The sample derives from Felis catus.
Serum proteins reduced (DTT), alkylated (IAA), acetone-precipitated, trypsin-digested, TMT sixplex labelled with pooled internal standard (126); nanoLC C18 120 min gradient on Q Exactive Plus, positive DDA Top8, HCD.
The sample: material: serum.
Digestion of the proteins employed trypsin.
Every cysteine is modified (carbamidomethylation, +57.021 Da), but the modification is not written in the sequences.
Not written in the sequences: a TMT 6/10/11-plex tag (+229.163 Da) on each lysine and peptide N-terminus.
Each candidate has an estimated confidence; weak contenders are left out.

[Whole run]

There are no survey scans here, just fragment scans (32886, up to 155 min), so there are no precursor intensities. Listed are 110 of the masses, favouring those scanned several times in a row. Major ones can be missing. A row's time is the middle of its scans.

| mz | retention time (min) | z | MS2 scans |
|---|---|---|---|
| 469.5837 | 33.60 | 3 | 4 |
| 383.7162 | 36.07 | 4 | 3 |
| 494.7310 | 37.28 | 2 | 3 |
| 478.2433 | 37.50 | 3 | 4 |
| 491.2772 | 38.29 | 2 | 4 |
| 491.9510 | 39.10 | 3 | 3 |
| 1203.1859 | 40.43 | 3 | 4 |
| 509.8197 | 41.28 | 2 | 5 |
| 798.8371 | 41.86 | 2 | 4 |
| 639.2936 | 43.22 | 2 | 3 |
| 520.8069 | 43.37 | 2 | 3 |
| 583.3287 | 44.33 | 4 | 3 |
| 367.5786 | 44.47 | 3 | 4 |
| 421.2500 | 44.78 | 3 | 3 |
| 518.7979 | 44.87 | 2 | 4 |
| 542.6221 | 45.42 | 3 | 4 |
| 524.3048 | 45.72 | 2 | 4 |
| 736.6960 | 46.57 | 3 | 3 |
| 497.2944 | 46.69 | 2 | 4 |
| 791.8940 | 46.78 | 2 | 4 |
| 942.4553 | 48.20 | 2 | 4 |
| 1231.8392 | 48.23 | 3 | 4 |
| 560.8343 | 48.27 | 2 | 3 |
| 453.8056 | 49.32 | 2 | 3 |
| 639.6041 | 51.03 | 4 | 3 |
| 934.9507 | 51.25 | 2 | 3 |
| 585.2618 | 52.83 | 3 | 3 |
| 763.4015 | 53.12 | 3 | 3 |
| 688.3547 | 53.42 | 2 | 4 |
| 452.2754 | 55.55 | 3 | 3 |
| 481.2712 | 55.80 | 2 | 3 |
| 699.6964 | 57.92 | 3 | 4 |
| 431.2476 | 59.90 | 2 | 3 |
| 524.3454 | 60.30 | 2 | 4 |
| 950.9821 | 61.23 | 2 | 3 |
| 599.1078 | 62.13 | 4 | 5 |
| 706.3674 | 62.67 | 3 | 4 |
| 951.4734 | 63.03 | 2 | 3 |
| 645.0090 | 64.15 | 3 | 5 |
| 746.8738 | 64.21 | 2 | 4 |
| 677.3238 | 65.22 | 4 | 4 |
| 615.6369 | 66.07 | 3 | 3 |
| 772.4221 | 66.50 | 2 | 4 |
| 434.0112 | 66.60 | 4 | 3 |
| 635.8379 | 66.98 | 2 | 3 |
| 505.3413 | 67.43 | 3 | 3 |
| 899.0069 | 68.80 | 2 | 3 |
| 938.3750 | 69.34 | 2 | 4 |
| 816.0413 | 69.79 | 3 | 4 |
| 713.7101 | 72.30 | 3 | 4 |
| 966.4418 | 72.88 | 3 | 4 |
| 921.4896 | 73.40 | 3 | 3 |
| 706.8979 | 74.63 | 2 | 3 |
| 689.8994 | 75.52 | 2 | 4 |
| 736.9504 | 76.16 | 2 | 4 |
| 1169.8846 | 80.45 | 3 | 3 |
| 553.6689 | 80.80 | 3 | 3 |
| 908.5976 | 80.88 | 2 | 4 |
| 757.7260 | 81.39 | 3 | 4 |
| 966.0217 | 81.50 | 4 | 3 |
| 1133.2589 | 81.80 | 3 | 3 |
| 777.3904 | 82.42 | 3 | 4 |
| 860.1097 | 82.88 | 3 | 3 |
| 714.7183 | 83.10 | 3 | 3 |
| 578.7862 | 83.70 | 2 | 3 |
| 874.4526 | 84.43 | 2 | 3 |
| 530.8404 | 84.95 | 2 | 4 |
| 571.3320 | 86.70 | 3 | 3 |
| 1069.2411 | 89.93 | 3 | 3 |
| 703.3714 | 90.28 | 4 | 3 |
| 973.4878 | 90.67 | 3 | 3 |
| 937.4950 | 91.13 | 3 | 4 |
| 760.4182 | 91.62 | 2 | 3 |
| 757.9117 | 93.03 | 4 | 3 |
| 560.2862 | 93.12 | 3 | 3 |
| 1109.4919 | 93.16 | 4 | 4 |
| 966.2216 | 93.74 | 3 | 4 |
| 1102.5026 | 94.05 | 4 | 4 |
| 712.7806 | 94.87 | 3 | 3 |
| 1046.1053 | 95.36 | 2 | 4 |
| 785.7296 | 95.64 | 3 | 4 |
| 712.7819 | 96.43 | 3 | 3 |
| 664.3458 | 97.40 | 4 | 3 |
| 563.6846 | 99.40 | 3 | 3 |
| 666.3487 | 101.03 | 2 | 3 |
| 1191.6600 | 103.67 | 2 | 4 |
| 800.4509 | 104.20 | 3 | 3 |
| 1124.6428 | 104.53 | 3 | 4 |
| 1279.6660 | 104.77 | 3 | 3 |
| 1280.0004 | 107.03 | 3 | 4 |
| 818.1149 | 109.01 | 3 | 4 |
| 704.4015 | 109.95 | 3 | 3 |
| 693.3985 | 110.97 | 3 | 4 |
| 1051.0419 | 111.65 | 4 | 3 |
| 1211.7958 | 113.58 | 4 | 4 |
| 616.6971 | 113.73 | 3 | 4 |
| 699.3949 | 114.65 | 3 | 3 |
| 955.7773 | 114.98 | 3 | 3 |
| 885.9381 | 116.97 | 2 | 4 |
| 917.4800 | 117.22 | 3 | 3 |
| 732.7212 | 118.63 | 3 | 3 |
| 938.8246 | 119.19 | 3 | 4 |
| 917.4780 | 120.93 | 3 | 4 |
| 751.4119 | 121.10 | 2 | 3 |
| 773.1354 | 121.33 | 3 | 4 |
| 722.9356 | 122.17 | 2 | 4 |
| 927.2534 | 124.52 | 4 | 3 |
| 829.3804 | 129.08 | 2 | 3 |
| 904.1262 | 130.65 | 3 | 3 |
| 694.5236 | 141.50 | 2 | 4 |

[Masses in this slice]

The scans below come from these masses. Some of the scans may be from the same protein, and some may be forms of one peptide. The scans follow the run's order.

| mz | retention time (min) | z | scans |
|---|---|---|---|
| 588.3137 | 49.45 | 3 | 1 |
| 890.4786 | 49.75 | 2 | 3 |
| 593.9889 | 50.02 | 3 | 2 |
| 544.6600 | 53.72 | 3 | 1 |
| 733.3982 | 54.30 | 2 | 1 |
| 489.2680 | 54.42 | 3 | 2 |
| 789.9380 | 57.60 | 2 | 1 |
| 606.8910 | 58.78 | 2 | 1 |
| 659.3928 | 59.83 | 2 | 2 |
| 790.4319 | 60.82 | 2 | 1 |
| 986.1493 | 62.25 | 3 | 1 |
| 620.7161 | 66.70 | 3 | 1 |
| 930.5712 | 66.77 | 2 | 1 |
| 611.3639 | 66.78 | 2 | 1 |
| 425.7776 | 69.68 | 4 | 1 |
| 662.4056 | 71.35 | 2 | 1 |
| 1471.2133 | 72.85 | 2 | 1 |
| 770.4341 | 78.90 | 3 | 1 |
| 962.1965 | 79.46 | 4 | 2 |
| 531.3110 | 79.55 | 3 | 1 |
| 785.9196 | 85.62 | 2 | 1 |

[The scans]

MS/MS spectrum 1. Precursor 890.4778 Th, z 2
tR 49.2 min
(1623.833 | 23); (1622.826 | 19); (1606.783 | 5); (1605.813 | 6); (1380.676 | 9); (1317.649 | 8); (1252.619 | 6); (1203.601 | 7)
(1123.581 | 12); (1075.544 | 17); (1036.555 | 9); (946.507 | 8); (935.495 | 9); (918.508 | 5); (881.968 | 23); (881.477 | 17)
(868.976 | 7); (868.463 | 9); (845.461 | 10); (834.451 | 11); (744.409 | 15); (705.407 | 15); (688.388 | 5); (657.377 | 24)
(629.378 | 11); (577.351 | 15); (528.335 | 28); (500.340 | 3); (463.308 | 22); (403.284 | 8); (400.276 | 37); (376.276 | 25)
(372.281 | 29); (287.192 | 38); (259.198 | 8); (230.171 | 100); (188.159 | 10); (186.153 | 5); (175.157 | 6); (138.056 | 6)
Best hit: GIQESTTEQNSK
Confidence: confident, 99%
From: Ig kappa chain (A0A291NGZ9)
Interpreted peaks:
230.171	intact tag
259.198	a1
287.192	b1
372.281	a2
376.276	y1
400.276	b2
463.308	y2
500.340	a3
528.335	b3
577.351	y3
629.378	a4
657.377	b4
688.388	y4-NH3
705.407	y4
744.409	b5
834.451	y5
845.461	b6
881.477	precursor-H2O^2+
881.968	precursor-NH3^2+
918.508	a7
935.495	y6
946.507	b7
1036.555	y7
1075.544	b8
1123.581	y8
1203.601	b9
1252.619	y9
1317.649	b10
1380.676	y10

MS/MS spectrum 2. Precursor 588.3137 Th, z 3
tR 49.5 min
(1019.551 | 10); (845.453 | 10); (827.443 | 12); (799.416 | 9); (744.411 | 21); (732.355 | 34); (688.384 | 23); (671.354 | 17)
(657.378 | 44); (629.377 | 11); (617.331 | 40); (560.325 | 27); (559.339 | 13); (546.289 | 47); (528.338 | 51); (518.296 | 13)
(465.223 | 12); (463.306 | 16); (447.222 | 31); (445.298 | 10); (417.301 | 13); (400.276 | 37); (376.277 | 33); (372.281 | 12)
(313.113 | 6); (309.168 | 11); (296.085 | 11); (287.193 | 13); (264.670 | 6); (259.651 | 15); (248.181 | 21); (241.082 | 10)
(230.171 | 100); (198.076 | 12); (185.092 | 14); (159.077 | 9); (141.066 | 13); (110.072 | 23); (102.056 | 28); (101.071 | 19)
Compared with scan 1, this peptide measures about 17.02 Da lighter. Shared peaks include that scan's b1, b2, b3, b4, b5, b6, y1 and y2. Shifted by that mass: that scan's y3 to 560.325, y4 to 688.384.
Best hit: GIQESTTEQN[Ammonia-loss]SK
Confidence: possible, 60%
Could also be: GIQESTTEQ[Ammonia-loss]NSK, unlikely, 10%
The peaks do not settle the modification site.
From: Ig kappa chain (A0A291NGZ9), if the peptide is right
Interpreted peaks, assuming the first:
101.071	Imm-Q
102.056	Imm-E
230.171	intact tag
287.193	b1
313.113	internal QN[Ammonia-loss]S
372.281	a2
376.277	y1
400.276	b2
445.298	y2-H2O
463.306	y2
528.338	b3
560.325	y3
657.378	b4
671.354	y4-NH3
688.384	y4
744.411	b5
799.416	y5-H2O
827.443	b6-H2O
845.453	b6

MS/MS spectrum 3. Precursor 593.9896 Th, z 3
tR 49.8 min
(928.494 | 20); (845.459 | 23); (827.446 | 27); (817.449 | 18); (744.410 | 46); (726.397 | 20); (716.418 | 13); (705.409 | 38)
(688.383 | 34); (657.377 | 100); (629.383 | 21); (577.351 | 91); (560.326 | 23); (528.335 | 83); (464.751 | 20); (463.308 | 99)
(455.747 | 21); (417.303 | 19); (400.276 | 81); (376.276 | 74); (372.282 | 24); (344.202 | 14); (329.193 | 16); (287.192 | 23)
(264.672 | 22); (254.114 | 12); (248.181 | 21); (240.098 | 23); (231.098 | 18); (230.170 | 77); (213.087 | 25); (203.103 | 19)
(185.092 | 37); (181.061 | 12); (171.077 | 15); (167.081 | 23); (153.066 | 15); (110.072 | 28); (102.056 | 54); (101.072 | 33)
Same neutral mass as scan 1, in a different charge state. Recurring here: scan 1's b3, b4, b5, b6, y1, y2, y3 and y4.
Best hit: GIQESTTEQNSK
Confidence: confident, 99%
From: Ig kappa chain (A0A291NGZ9)
Interpreted peaks:
101.072	Imm-Q
102.056	Imm-E
185.092	internal TT-H2O
203.103	internal TT
213.087	internal TE-H2O
230.170	intact tag
231.098	internal TE
287.192	b1
344.202	y4-H2O^2+
372.282	a2
376.276	y1
400.276	b2
463.308	y2
528.335	b3
560.326	y3-NH3
577.351	y3
629.383	a4
657.377	b4
688.383	y4-NH3
705.409	y4
716.418	a5
726.397	b5-H2O
744.410	b5
827.446	b6-H2O
845.459	b6
928.494	b7-H2O

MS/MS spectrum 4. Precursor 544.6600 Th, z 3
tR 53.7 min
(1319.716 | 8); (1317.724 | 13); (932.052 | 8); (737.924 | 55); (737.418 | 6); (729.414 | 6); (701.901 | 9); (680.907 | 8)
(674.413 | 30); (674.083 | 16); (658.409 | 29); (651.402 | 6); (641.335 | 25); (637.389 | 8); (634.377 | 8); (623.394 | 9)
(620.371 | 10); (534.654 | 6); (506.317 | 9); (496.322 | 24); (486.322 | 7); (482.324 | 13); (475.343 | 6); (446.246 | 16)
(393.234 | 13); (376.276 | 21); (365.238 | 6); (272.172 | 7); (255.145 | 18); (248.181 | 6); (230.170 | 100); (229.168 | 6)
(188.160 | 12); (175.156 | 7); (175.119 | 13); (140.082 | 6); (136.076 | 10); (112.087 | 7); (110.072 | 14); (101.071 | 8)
Best hit: YLQKPGQSPR
Confidence: confident, 99%
From: Ig kappa chain (A0A291NGZ9)
Interpreted peaks:
101.071	Imm-Q
112.087	Imm-R-NH3
136.076	Imm-Y
175.119	y1
230.170	intact tag
255.145	y2-NH3
272.172	y2
365.238	a1
393.234	b1
496.322	b4^2+
506.317	b2
620.371	y9^2+
634.377	b3
637.389	b7^2+
641.335	y6
680.907	b8^2+

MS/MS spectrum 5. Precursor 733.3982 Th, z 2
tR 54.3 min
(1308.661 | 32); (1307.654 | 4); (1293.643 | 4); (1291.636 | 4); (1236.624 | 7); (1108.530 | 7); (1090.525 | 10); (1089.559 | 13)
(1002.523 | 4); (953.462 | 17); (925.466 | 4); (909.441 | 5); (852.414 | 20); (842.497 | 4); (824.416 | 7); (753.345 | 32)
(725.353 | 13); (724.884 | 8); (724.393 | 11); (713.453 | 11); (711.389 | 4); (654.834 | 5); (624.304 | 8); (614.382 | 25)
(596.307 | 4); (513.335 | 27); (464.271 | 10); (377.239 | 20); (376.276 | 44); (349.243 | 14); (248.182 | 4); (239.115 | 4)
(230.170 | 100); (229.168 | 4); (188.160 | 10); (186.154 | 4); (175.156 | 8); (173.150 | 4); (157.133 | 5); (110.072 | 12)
Best hit: FSCEVTHK
Confidence: confident, 99%
From: Ig kappa chain (A0A291NGZ9)
Interpreted peaks:
110.072	Imm-H
230.170	intact tag
239.115	internal TH
349.243	a1
376.276	y1
377.239	b1
464.271	b2
513.335	y2
596.307	a3
614.382	y3
624.304	b3
713.453	y4
724.393	precursor-H2O^2+
724.884	precursor-NH3^2+
725.353	a4
753.345	b4
824.416	a5
842.497	y5
852.414	b5
925.466	a6
953.462	b6
1002.523	y6
1089.559	y7
1090.525	b7

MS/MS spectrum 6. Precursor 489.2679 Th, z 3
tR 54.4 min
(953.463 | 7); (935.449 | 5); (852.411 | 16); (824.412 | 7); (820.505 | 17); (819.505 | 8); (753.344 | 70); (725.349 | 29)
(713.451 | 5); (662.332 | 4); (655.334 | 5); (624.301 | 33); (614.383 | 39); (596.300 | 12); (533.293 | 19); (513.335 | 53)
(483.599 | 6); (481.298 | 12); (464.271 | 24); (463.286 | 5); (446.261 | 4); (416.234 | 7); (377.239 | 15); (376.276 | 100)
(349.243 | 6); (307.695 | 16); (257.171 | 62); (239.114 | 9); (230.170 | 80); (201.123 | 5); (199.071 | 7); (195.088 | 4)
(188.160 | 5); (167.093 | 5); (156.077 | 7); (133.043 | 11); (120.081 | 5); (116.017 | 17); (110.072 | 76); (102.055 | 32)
Same neutral mass as scan 5, at another charge and at about the same time. Shared peaks include scan 5's b3, b4, b5, b6, y1, y2, y3 and y4.
Best hit: FSCEVTHK
Confidence: confident, 99%
From: Ig kappa chain (A0A291NGZ9)
Interpreted peaks:
102.055	Imm-E
110.072	Imm-H
120.081	Imm-F
133.043	Imm-C(cam)
201.123	internal VT
230.170	intact tag
239.114	internal TH
257.171	y2^2+
307.695	y3^2+
349.243	a1
376.276	y1
377.239	b1
446.261	b2-H2O
464.271	b2
513.335	y2
614.383	y3
624.301	b3
713.451	y4
725.349	a4
753.344	b4
824.412	a5
852.411	b5
935.449	b6-H2O
953.463	b6

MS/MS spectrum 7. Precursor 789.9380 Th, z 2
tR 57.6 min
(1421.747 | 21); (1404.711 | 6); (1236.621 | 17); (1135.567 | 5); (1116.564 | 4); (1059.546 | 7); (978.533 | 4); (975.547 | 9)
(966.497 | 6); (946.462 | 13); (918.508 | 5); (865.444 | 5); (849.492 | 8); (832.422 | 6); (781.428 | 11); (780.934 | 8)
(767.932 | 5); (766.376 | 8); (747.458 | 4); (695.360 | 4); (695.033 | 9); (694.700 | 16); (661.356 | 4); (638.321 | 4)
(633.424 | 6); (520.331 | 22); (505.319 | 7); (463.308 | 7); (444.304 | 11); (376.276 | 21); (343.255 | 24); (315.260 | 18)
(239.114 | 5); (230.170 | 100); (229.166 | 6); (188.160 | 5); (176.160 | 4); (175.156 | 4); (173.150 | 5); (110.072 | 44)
Best hit: ITCGGNNIGSK
Confidence: confident, 99%
From: Ig lambda variable (A0A291NHB0)
Interpreted peaks:
230.170	intact tag
315.260	a1
343.255	b1
376.276	y1
444.304	b2
463.308	y2
520.331	y3
661.356	b4
747.458	y5
780.934	precursor-H2O^2+
781.428	precursor-NH3^2+
832.422	b6
946.462	b7
975.547	y8
1059.546	b8
1116.564	b9
1135.567	y9
1236.621	y10

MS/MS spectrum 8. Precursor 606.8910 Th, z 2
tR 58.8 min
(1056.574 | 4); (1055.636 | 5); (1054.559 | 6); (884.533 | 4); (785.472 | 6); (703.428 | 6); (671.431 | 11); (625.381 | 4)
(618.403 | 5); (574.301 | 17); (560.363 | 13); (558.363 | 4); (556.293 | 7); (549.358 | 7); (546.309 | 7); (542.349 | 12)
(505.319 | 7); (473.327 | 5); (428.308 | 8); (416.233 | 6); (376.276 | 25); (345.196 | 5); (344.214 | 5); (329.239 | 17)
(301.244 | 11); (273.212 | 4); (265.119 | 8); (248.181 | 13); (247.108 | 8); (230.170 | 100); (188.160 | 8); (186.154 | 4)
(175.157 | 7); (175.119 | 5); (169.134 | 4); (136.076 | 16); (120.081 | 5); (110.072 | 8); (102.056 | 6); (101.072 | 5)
Best hit: VVNPTKP
Confidence: confident, 98%
From: Serpin domain-containing protein (SERPINA4, A0ABI7Y395)
Interpreted peaks:
230.170	intact tag
301.244	a1
329.239	b1
428.308	b2
473.327	y2
542.349	b3
549.358	b6^2+
671.431	y4
785.472	y5
884.533	y6

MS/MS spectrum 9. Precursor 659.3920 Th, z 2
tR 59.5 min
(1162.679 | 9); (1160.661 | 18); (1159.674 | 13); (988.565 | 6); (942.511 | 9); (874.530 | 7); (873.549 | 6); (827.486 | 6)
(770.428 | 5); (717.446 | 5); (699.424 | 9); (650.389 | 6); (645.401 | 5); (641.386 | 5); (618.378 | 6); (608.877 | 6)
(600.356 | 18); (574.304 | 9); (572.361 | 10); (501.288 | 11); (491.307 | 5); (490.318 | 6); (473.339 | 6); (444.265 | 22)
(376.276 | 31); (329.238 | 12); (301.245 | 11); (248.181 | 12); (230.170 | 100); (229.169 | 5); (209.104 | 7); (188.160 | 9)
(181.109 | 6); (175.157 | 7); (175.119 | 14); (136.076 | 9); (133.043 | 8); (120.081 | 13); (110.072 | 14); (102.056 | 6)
Best hit: VDGVVQNK via the M+1 peak
Confidence: likely, 75%
Could also be: VDGVVQN[Deamidated]K, unlikely, 10%
The 1 Da shift has two readings: isotope or deamidation.
From: Ig kappa chain (A0A291NGZ9)
Interpreted peaks, assuming the first:
230.170	intact tag
301.245	a1
329.238	b1
376.276	y1
444.265	b2
490.318	y2
501.288	b3
572.361	a4
600.356	b4
618.378	y3
650.389	precursor-NH3^2+
699.424	b5
717.446	y4
827.486	b6
988.565	y7

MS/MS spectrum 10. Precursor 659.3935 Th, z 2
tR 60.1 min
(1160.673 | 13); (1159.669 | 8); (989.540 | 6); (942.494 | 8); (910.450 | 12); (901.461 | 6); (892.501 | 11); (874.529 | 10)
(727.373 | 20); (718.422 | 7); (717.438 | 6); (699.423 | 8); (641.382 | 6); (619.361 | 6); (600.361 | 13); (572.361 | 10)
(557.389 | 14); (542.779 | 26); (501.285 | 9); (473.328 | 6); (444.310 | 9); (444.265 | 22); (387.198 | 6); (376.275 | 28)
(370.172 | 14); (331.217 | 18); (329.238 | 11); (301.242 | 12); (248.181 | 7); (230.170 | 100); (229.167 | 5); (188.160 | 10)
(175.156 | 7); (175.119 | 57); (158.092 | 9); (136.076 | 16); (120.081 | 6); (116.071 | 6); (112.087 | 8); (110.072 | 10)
Best hit: VDGVVQN[Deamidated]K
Confidence: probable, 85%
Could also be: VDGVVQ[Deamidated]NK, unlikely, 15%
The peaks do not settle the modification site.
From: Ig kappa chain (A0A291NGZ9)
Interpreted peaks, assuming the first:
230.170	intact tag
301.242	a1
329.238	b1
376.275	y1
444.265	b2
501.285	b3
572.361	a4
600.361	b4
619.361	y3
699.423	b5
718.422	y4
874.529	y6
942.494	b7
989.540	y7

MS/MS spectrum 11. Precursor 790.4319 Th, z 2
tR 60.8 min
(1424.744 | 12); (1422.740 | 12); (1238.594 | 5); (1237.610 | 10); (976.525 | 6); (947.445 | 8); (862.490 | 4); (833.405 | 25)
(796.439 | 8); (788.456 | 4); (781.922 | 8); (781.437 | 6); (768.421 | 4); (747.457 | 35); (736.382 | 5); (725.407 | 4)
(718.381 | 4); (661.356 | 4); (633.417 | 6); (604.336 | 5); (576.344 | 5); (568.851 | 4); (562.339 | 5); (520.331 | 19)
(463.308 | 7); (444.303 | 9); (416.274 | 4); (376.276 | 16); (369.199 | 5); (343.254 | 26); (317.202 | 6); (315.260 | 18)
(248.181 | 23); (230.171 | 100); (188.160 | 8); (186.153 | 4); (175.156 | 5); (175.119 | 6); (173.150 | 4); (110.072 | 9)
Against scan 7, this peptide measures about 0.99 Da heavier. Shared peaks include scan 7's b1, b2, b4, y1, y2, y3 and y5. Moved by the same mass: that scan's b6 to 833.405, b7 to 947.445, y8 to 976.525, y10 to 1237.610.
Best hit: ITCGGN[Deamidated]NIGSK
Confidence: confident, 99%
From: Ig lambda variable (A0A291NHB0)
Interpreted peaks:
230.171	intact tag
315.260	a1
343.254	b1
376.276	y1
444.303	b2
463.308	y2
520.331	y3
576.344	a3
604.336	b3
633.417	y4
661.356	b4
718.381	b5
747.457	y5
781.437	precursor-H2O^2+
781.922	precursor-NH3^2+
833.405	b6
862.490	y6
947.445	b7
976.525	y8
1237.610	y10

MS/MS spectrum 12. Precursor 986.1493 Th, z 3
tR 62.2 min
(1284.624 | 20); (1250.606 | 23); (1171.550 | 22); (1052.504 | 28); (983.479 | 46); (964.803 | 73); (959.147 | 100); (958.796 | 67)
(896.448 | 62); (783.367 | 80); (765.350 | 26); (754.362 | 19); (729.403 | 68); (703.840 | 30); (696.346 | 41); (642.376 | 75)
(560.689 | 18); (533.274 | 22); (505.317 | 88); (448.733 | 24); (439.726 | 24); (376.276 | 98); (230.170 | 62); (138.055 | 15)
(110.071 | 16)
Best hit: DSTYSLSSTLTM[Oxidation]SSTEYQSHEK
Confidence: confident, 99%
From: Ig kappa chain (A0A291NGZ9)
Interpreted peaks:
110.071	Imm-H
230.170	intact tag
376.276	y1
505.317	y2
533.274	b3
642.376	y3
696.346	b4
703.840	y10-H2O^2+
729.403	y4
765.350	b5-H2O
783.367	b5
896.448	b6
964.803	precursor-CH4SO^3+
983.479	b7
1052.504	b8-H2O
1171.550	b9
1250.606	y8
1284.624	b10

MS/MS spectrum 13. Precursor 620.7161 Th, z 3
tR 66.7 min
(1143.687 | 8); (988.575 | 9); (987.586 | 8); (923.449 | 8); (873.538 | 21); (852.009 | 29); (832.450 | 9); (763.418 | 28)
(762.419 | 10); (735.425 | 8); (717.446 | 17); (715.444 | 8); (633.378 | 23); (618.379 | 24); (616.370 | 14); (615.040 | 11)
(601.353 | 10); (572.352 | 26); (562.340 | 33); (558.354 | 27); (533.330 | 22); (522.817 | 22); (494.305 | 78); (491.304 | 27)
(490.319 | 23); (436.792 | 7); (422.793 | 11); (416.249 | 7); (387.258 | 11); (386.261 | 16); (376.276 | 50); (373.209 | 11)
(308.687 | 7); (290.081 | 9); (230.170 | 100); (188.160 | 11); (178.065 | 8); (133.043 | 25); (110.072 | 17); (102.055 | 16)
Best hit: WKVDGVVQNK
Confidence: confident, 99%
From: Ig kappa chain (A0A291NGZ9)
Interpreted peaks:
230.170	intact tag
376.276	y1
387.258	b2^2+
416.249	b1
436.792	b3^2+
490.319	y2
494.305	b4^2+
522.817	b5^2+
572.352	b6^2+
601.353	y3-NH3
615.040	precursor-NH3^3+
618.379	y3
717.446	y4
873.538	y6
1143.687	b6

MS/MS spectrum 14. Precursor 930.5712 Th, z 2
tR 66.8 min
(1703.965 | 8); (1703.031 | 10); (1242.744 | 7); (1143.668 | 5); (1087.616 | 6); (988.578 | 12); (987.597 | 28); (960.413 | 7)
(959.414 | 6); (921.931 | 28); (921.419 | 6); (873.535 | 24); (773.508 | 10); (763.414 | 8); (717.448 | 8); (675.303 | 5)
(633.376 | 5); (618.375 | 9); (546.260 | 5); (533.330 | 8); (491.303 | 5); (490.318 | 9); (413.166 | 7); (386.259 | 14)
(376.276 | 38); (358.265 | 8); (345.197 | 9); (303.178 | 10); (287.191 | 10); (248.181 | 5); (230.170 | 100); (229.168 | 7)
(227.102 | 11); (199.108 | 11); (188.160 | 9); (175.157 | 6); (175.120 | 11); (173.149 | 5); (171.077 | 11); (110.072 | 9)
The same neutral mass as scan 13, at another charge and at about the same time. The peaks in common include that scan's y1, y2, y3, y4 and y6.
Best hit: WKVDGVVQNK
Confidence: confident, 99%
From: Ig kappa chain (A0A291NGZ9)
Interpreted peaks:
230.170	intact tag
358.265	y1-H2O
376.276	y1
490.318	y2
618.375	y3
717.448	y4
773.508	b2
873.535	y6
987.597	b4
988.578	y7
1087.616	y8
1242.744	b7

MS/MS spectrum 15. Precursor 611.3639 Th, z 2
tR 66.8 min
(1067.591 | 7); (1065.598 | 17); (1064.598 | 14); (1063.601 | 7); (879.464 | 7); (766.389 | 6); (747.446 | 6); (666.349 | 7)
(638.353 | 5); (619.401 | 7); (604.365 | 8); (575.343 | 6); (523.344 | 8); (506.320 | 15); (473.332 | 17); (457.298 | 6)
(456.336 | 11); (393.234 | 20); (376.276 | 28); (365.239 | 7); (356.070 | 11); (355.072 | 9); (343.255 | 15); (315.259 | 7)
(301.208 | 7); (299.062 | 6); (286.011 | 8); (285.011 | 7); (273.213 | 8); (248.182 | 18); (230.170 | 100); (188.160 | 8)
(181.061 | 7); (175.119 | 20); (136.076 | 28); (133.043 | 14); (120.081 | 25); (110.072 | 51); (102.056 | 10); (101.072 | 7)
Best hit: LIYQVSNR
Confidence: confident, 98%
From: a variant or close relative of Ig kappa chain (A0A291NGZ9)
Interpreted peaks:
101.072	Imm-Q
136.076	Imm-Y
175.119	y1
230.170	intact tag
315.259	a1
343.255	b1
456.336	b2
619.401	b3
747.446	b4
766.389	y6
879.464	y7

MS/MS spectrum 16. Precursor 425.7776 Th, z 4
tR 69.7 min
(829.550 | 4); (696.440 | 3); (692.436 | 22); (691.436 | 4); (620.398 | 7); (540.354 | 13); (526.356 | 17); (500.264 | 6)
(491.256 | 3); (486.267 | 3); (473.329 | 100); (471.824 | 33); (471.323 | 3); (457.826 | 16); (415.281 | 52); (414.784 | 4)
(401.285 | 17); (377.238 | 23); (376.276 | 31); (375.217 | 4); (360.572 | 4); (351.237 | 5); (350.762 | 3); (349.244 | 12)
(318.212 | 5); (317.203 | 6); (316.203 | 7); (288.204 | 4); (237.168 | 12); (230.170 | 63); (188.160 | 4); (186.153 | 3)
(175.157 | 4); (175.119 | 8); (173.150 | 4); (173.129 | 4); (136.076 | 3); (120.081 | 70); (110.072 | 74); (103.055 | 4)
Best hit: KLELHFPK via the M+1 peak
Confidence: confident, 99%
From: Serpin domain-containing protein (SERPINA4, A0ABI7Y395)
Interpreted peaks:
110.072	Imm-H
120.081	Imm-F
230.170	intact tag
237.168	y2^2+
350.762	b2^2+
360.572	b5^3+
376.276	y1
415.281	b3^2+
471.824	b4^2+
473.329	y2
540.354	b5^2+
620.398	y3
829.550	b3

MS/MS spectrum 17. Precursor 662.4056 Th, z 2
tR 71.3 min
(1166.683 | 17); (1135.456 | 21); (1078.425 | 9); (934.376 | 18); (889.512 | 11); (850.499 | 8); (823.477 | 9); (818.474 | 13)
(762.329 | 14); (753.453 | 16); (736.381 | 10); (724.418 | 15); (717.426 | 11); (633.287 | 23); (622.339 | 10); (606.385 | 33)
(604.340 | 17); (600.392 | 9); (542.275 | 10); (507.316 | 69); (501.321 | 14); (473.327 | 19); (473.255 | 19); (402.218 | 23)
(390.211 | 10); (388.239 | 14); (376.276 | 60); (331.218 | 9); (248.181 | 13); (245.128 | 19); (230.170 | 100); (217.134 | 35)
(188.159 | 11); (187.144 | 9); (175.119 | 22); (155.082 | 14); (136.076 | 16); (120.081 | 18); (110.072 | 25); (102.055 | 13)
Best hit: TGIVSGFGK
Confidence: confident, 99%
From: Coagulation factor X (F10, A0ABI7Y8P5)
Interpreted peaks:
120.081	Imm-F
230.170	intact tag
331.218	b1
376.276	y1
388.239	b2
473.327	a3
501.321	b3
600.392	b4
724.418	y5

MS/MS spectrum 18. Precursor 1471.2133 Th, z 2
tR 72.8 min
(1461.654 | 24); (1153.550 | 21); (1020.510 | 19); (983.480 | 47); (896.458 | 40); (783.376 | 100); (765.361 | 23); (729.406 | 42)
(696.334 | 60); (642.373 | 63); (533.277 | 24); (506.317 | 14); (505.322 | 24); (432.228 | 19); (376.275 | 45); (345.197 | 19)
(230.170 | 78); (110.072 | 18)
Best hit: DSTYSLSSTLTMSSTEYQSHEK via the M+1 peak
Confidence: probable, 95%
From: Ig kappa chain (A0A291NGZ9)
Interpreted peaks:
110.072	Imm-H
230.170	intact tag
345.197	b1
376.275	y1
432.228	b2
505.322	y2
533.277	b3
642.373	y3
696.334	b4
729.406	y4
765.361	b5-H2O
783.376	b5
896.458	b6
983.480	b7
1153.550	b9-H2O

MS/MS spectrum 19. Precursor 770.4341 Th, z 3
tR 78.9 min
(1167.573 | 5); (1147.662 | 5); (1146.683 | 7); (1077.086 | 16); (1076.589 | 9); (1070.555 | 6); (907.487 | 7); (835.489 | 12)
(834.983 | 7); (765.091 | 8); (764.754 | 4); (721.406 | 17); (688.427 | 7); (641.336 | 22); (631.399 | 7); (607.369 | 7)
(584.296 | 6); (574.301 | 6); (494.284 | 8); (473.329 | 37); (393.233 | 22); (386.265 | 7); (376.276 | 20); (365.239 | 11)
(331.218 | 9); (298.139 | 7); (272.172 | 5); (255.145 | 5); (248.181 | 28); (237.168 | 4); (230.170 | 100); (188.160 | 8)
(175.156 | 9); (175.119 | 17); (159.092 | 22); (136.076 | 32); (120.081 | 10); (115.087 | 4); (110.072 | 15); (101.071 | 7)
Against scan 4, this peptide measures about 677.32 Da heavier. Recurring here: that scan's y1, y2 and y6. Shifted by that mass, divided by the ion's charge: scan 4's b1 to 1070.555 (b6 here), b4^2+ to 834.983 (b9^2+ here).
Best hit: TYLNWYLQKPGQSPR
Confidence: confident, 99%
From: Ig kappa chain (A0A291NGZ9)
Interpreted peaks:
101.071	Imm-Q
136.076	Imm-Y
159.092	Imm-W
175.119	y1
230.170	intact tag
255.145	y2-NH3
272.172	y2
331.218	b1
494.284	b2
607.369	b3
641.336	y6
721.406	b4
764.754	precursor-NH3^3+
765.091	precursor-NH3^3+ isotope
834.983	b9^2+
835.489	b9^2+ isotope
907.487	b5
1070.555	b6

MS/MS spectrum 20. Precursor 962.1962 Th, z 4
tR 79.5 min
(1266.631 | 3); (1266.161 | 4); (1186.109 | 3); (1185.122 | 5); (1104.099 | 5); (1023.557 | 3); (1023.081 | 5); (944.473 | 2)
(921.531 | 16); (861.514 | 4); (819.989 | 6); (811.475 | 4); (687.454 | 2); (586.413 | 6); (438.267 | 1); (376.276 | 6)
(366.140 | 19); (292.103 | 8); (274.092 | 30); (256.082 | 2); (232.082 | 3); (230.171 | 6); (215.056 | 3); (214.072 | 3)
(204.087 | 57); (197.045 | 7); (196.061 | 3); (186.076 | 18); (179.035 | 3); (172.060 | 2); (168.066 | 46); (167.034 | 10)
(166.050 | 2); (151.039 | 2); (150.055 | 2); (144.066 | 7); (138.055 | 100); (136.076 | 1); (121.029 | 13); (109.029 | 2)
Best hit: HAN[Glycan:HexNAc4Hex5NeuAc2]WTLTPLK via the M+2 peak
Confidence: probable, 90%
From: Paraoxonase (PON1, A0ABI7WBS0)
Interpreted peaks:
138.055	ox HexNAc fragment
144.066	ox HexNAc fragment
168.066	ox HexNAc-2H2O
186.076	ox HexNAc-H2O
204.087	ox HexNAc
230.171	intact tag
274.092	ox NeuAc-H2O
292.103	ox NeuAc
366.140	ox HexHexNAc
376.276	y1
438.267	b2
586.413	y3
687.454	y4
819.989	Y0^2+
921.531	Y1^2+
1023.081	Y2^2+
1104.099	Y3^2+
1185.122	Y4^2+
1266.161	Y5^2+

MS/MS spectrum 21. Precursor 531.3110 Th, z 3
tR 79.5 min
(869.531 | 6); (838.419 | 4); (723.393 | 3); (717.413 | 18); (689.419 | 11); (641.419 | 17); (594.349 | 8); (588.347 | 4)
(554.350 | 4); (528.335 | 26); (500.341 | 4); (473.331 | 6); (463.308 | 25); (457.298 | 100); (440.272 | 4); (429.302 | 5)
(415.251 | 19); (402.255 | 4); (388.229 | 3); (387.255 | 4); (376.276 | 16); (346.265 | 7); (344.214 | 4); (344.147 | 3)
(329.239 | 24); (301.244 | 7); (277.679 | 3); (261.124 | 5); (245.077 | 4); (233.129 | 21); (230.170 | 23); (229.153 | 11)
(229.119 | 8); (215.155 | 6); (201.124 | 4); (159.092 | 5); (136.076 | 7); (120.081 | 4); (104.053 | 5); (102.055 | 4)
Best hit: unknown

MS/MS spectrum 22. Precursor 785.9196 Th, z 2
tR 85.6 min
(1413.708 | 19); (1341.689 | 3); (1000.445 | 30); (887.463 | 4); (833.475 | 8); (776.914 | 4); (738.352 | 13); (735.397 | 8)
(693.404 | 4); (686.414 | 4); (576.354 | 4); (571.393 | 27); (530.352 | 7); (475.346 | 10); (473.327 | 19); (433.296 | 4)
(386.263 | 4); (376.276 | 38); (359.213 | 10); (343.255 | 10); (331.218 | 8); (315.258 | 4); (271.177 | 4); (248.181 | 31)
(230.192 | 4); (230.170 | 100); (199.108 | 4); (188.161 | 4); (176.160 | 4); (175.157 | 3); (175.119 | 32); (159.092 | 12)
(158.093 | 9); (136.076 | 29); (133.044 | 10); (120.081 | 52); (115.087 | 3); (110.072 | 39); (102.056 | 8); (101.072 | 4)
Best hit: ETYDFDIAVIR
Confidence: confident, 99%
From: Coagulation factor X (F10, A0ABI7Y8P5)
Interpreted peaks:
102.056	Imm-E
120.081	Imm-F
136.076	Imm-Y
158.093	y1-NH3
175.119	y1
230.170	intact tag
271.177	y2-NH3
331.218	a1
359.213	b1
571.393	y5
686.414	y6
738.352	b4
776.914	precursor-H2O^2+
1000.445	b6

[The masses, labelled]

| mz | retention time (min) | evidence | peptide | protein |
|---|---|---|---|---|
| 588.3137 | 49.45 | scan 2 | GIQESTTEQN[Ammonia-loss]SK (uncertain) | Ig kappa chain (A0A291NGZ9), if the peptide is right |
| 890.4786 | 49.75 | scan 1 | GIQESTTEQNSK | Ig kappa chain (A0A291NGZ9) |
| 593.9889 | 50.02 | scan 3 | GIQESTTEQNSK | Ig kappa chain (A0A291NGZ9) |
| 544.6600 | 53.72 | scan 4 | YLQKPGQSPR | Ig kappa chain (A0A291NGZ9) |
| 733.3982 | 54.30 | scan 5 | FSCEVTHK | Ig kappa chain (A0A291NGZ9) |
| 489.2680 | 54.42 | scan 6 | FSCEVTHK | Ig kappa chain (A0A291NGZ9) |
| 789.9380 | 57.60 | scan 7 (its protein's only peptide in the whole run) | ITCGGNNIGSK | Ig lambda variable (A0A291NHB0) (rests on one peptide) |
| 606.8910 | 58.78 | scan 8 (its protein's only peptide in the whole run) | VVNPTKP | SERPINA4 (rests on one peptide) |
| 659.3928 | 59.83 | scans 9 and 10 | VDGVVQN[Deamidated]K (site uncertain) | Ig kappa chain (A0A291NGZ9) |
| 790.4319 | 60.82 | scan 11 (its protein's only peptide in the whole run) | ITCGGN[Deamidated]NIGSK | Ig lambda variable (A0A291NHB0) (rests on one peptide) |
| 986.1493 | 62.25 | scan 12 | DSTYSLSSTLTM[Oxidation]SSTEYQSHEK | Ig kappa chain (A0A291NGZ9) |
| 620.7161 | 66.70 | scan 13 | WKVDGVVQNK | Ig kappa chain (A0A291NGZ9) |
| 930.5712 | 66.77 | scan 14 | WKVDGVVQNK | Ig kappa chain (A0A291NGZ9) |
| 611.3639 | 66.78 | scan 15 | LIYQVSNR | a variant or close relative of Ig kappa chain (A0A291NGZ9) |
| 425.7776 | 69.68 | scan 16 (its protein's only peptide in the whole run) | KLELHFPK via the M+1 peak | SERPINA4 (rests on one peptide) |
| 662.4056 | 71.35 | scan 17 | TGIVSGFGK | F10 |
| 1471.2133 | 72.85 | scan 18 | DSTYSLSSTLTMSSTEYQSHEK via the M+1 peak | Ig kappa chain (A0A291NGZ9) |
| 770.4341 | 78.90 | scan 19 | TYLNWYLQKPGQSPR | Ig kappa chain (A0A291NGZ9) |
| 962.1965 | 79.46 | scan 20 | HAN[Glycan:HexNAc4Hex5NeuAc2]WTLTPLK via the M+2 peak | PON1 |
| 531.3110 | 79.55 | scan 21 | no label | - |
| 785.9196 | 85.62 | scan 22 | ETYDFDIAVIR | F10 |

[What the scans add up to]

- Scans 1, 3, 4, 5, 6, 9, 10, 12, 13, 14, 15, 18 and 19: 8 peptides of Ig kappa chain (A0A291NGZ9) or of its close relatives. Scan 2 may belong here too.
- Scans 8 and 16: 2 peptides of Serpin domain-containing protein (SERPINA4, A0ABI7Y395). These scans cover residues 339-346 and 447-453 of its 453 residues.
- Scans 17 and 22: 2 peptides of Coagulation factor X (F10, A0ABI7Y8P5). These scans cover residues 320-330 and 361-369 of its 477 residues.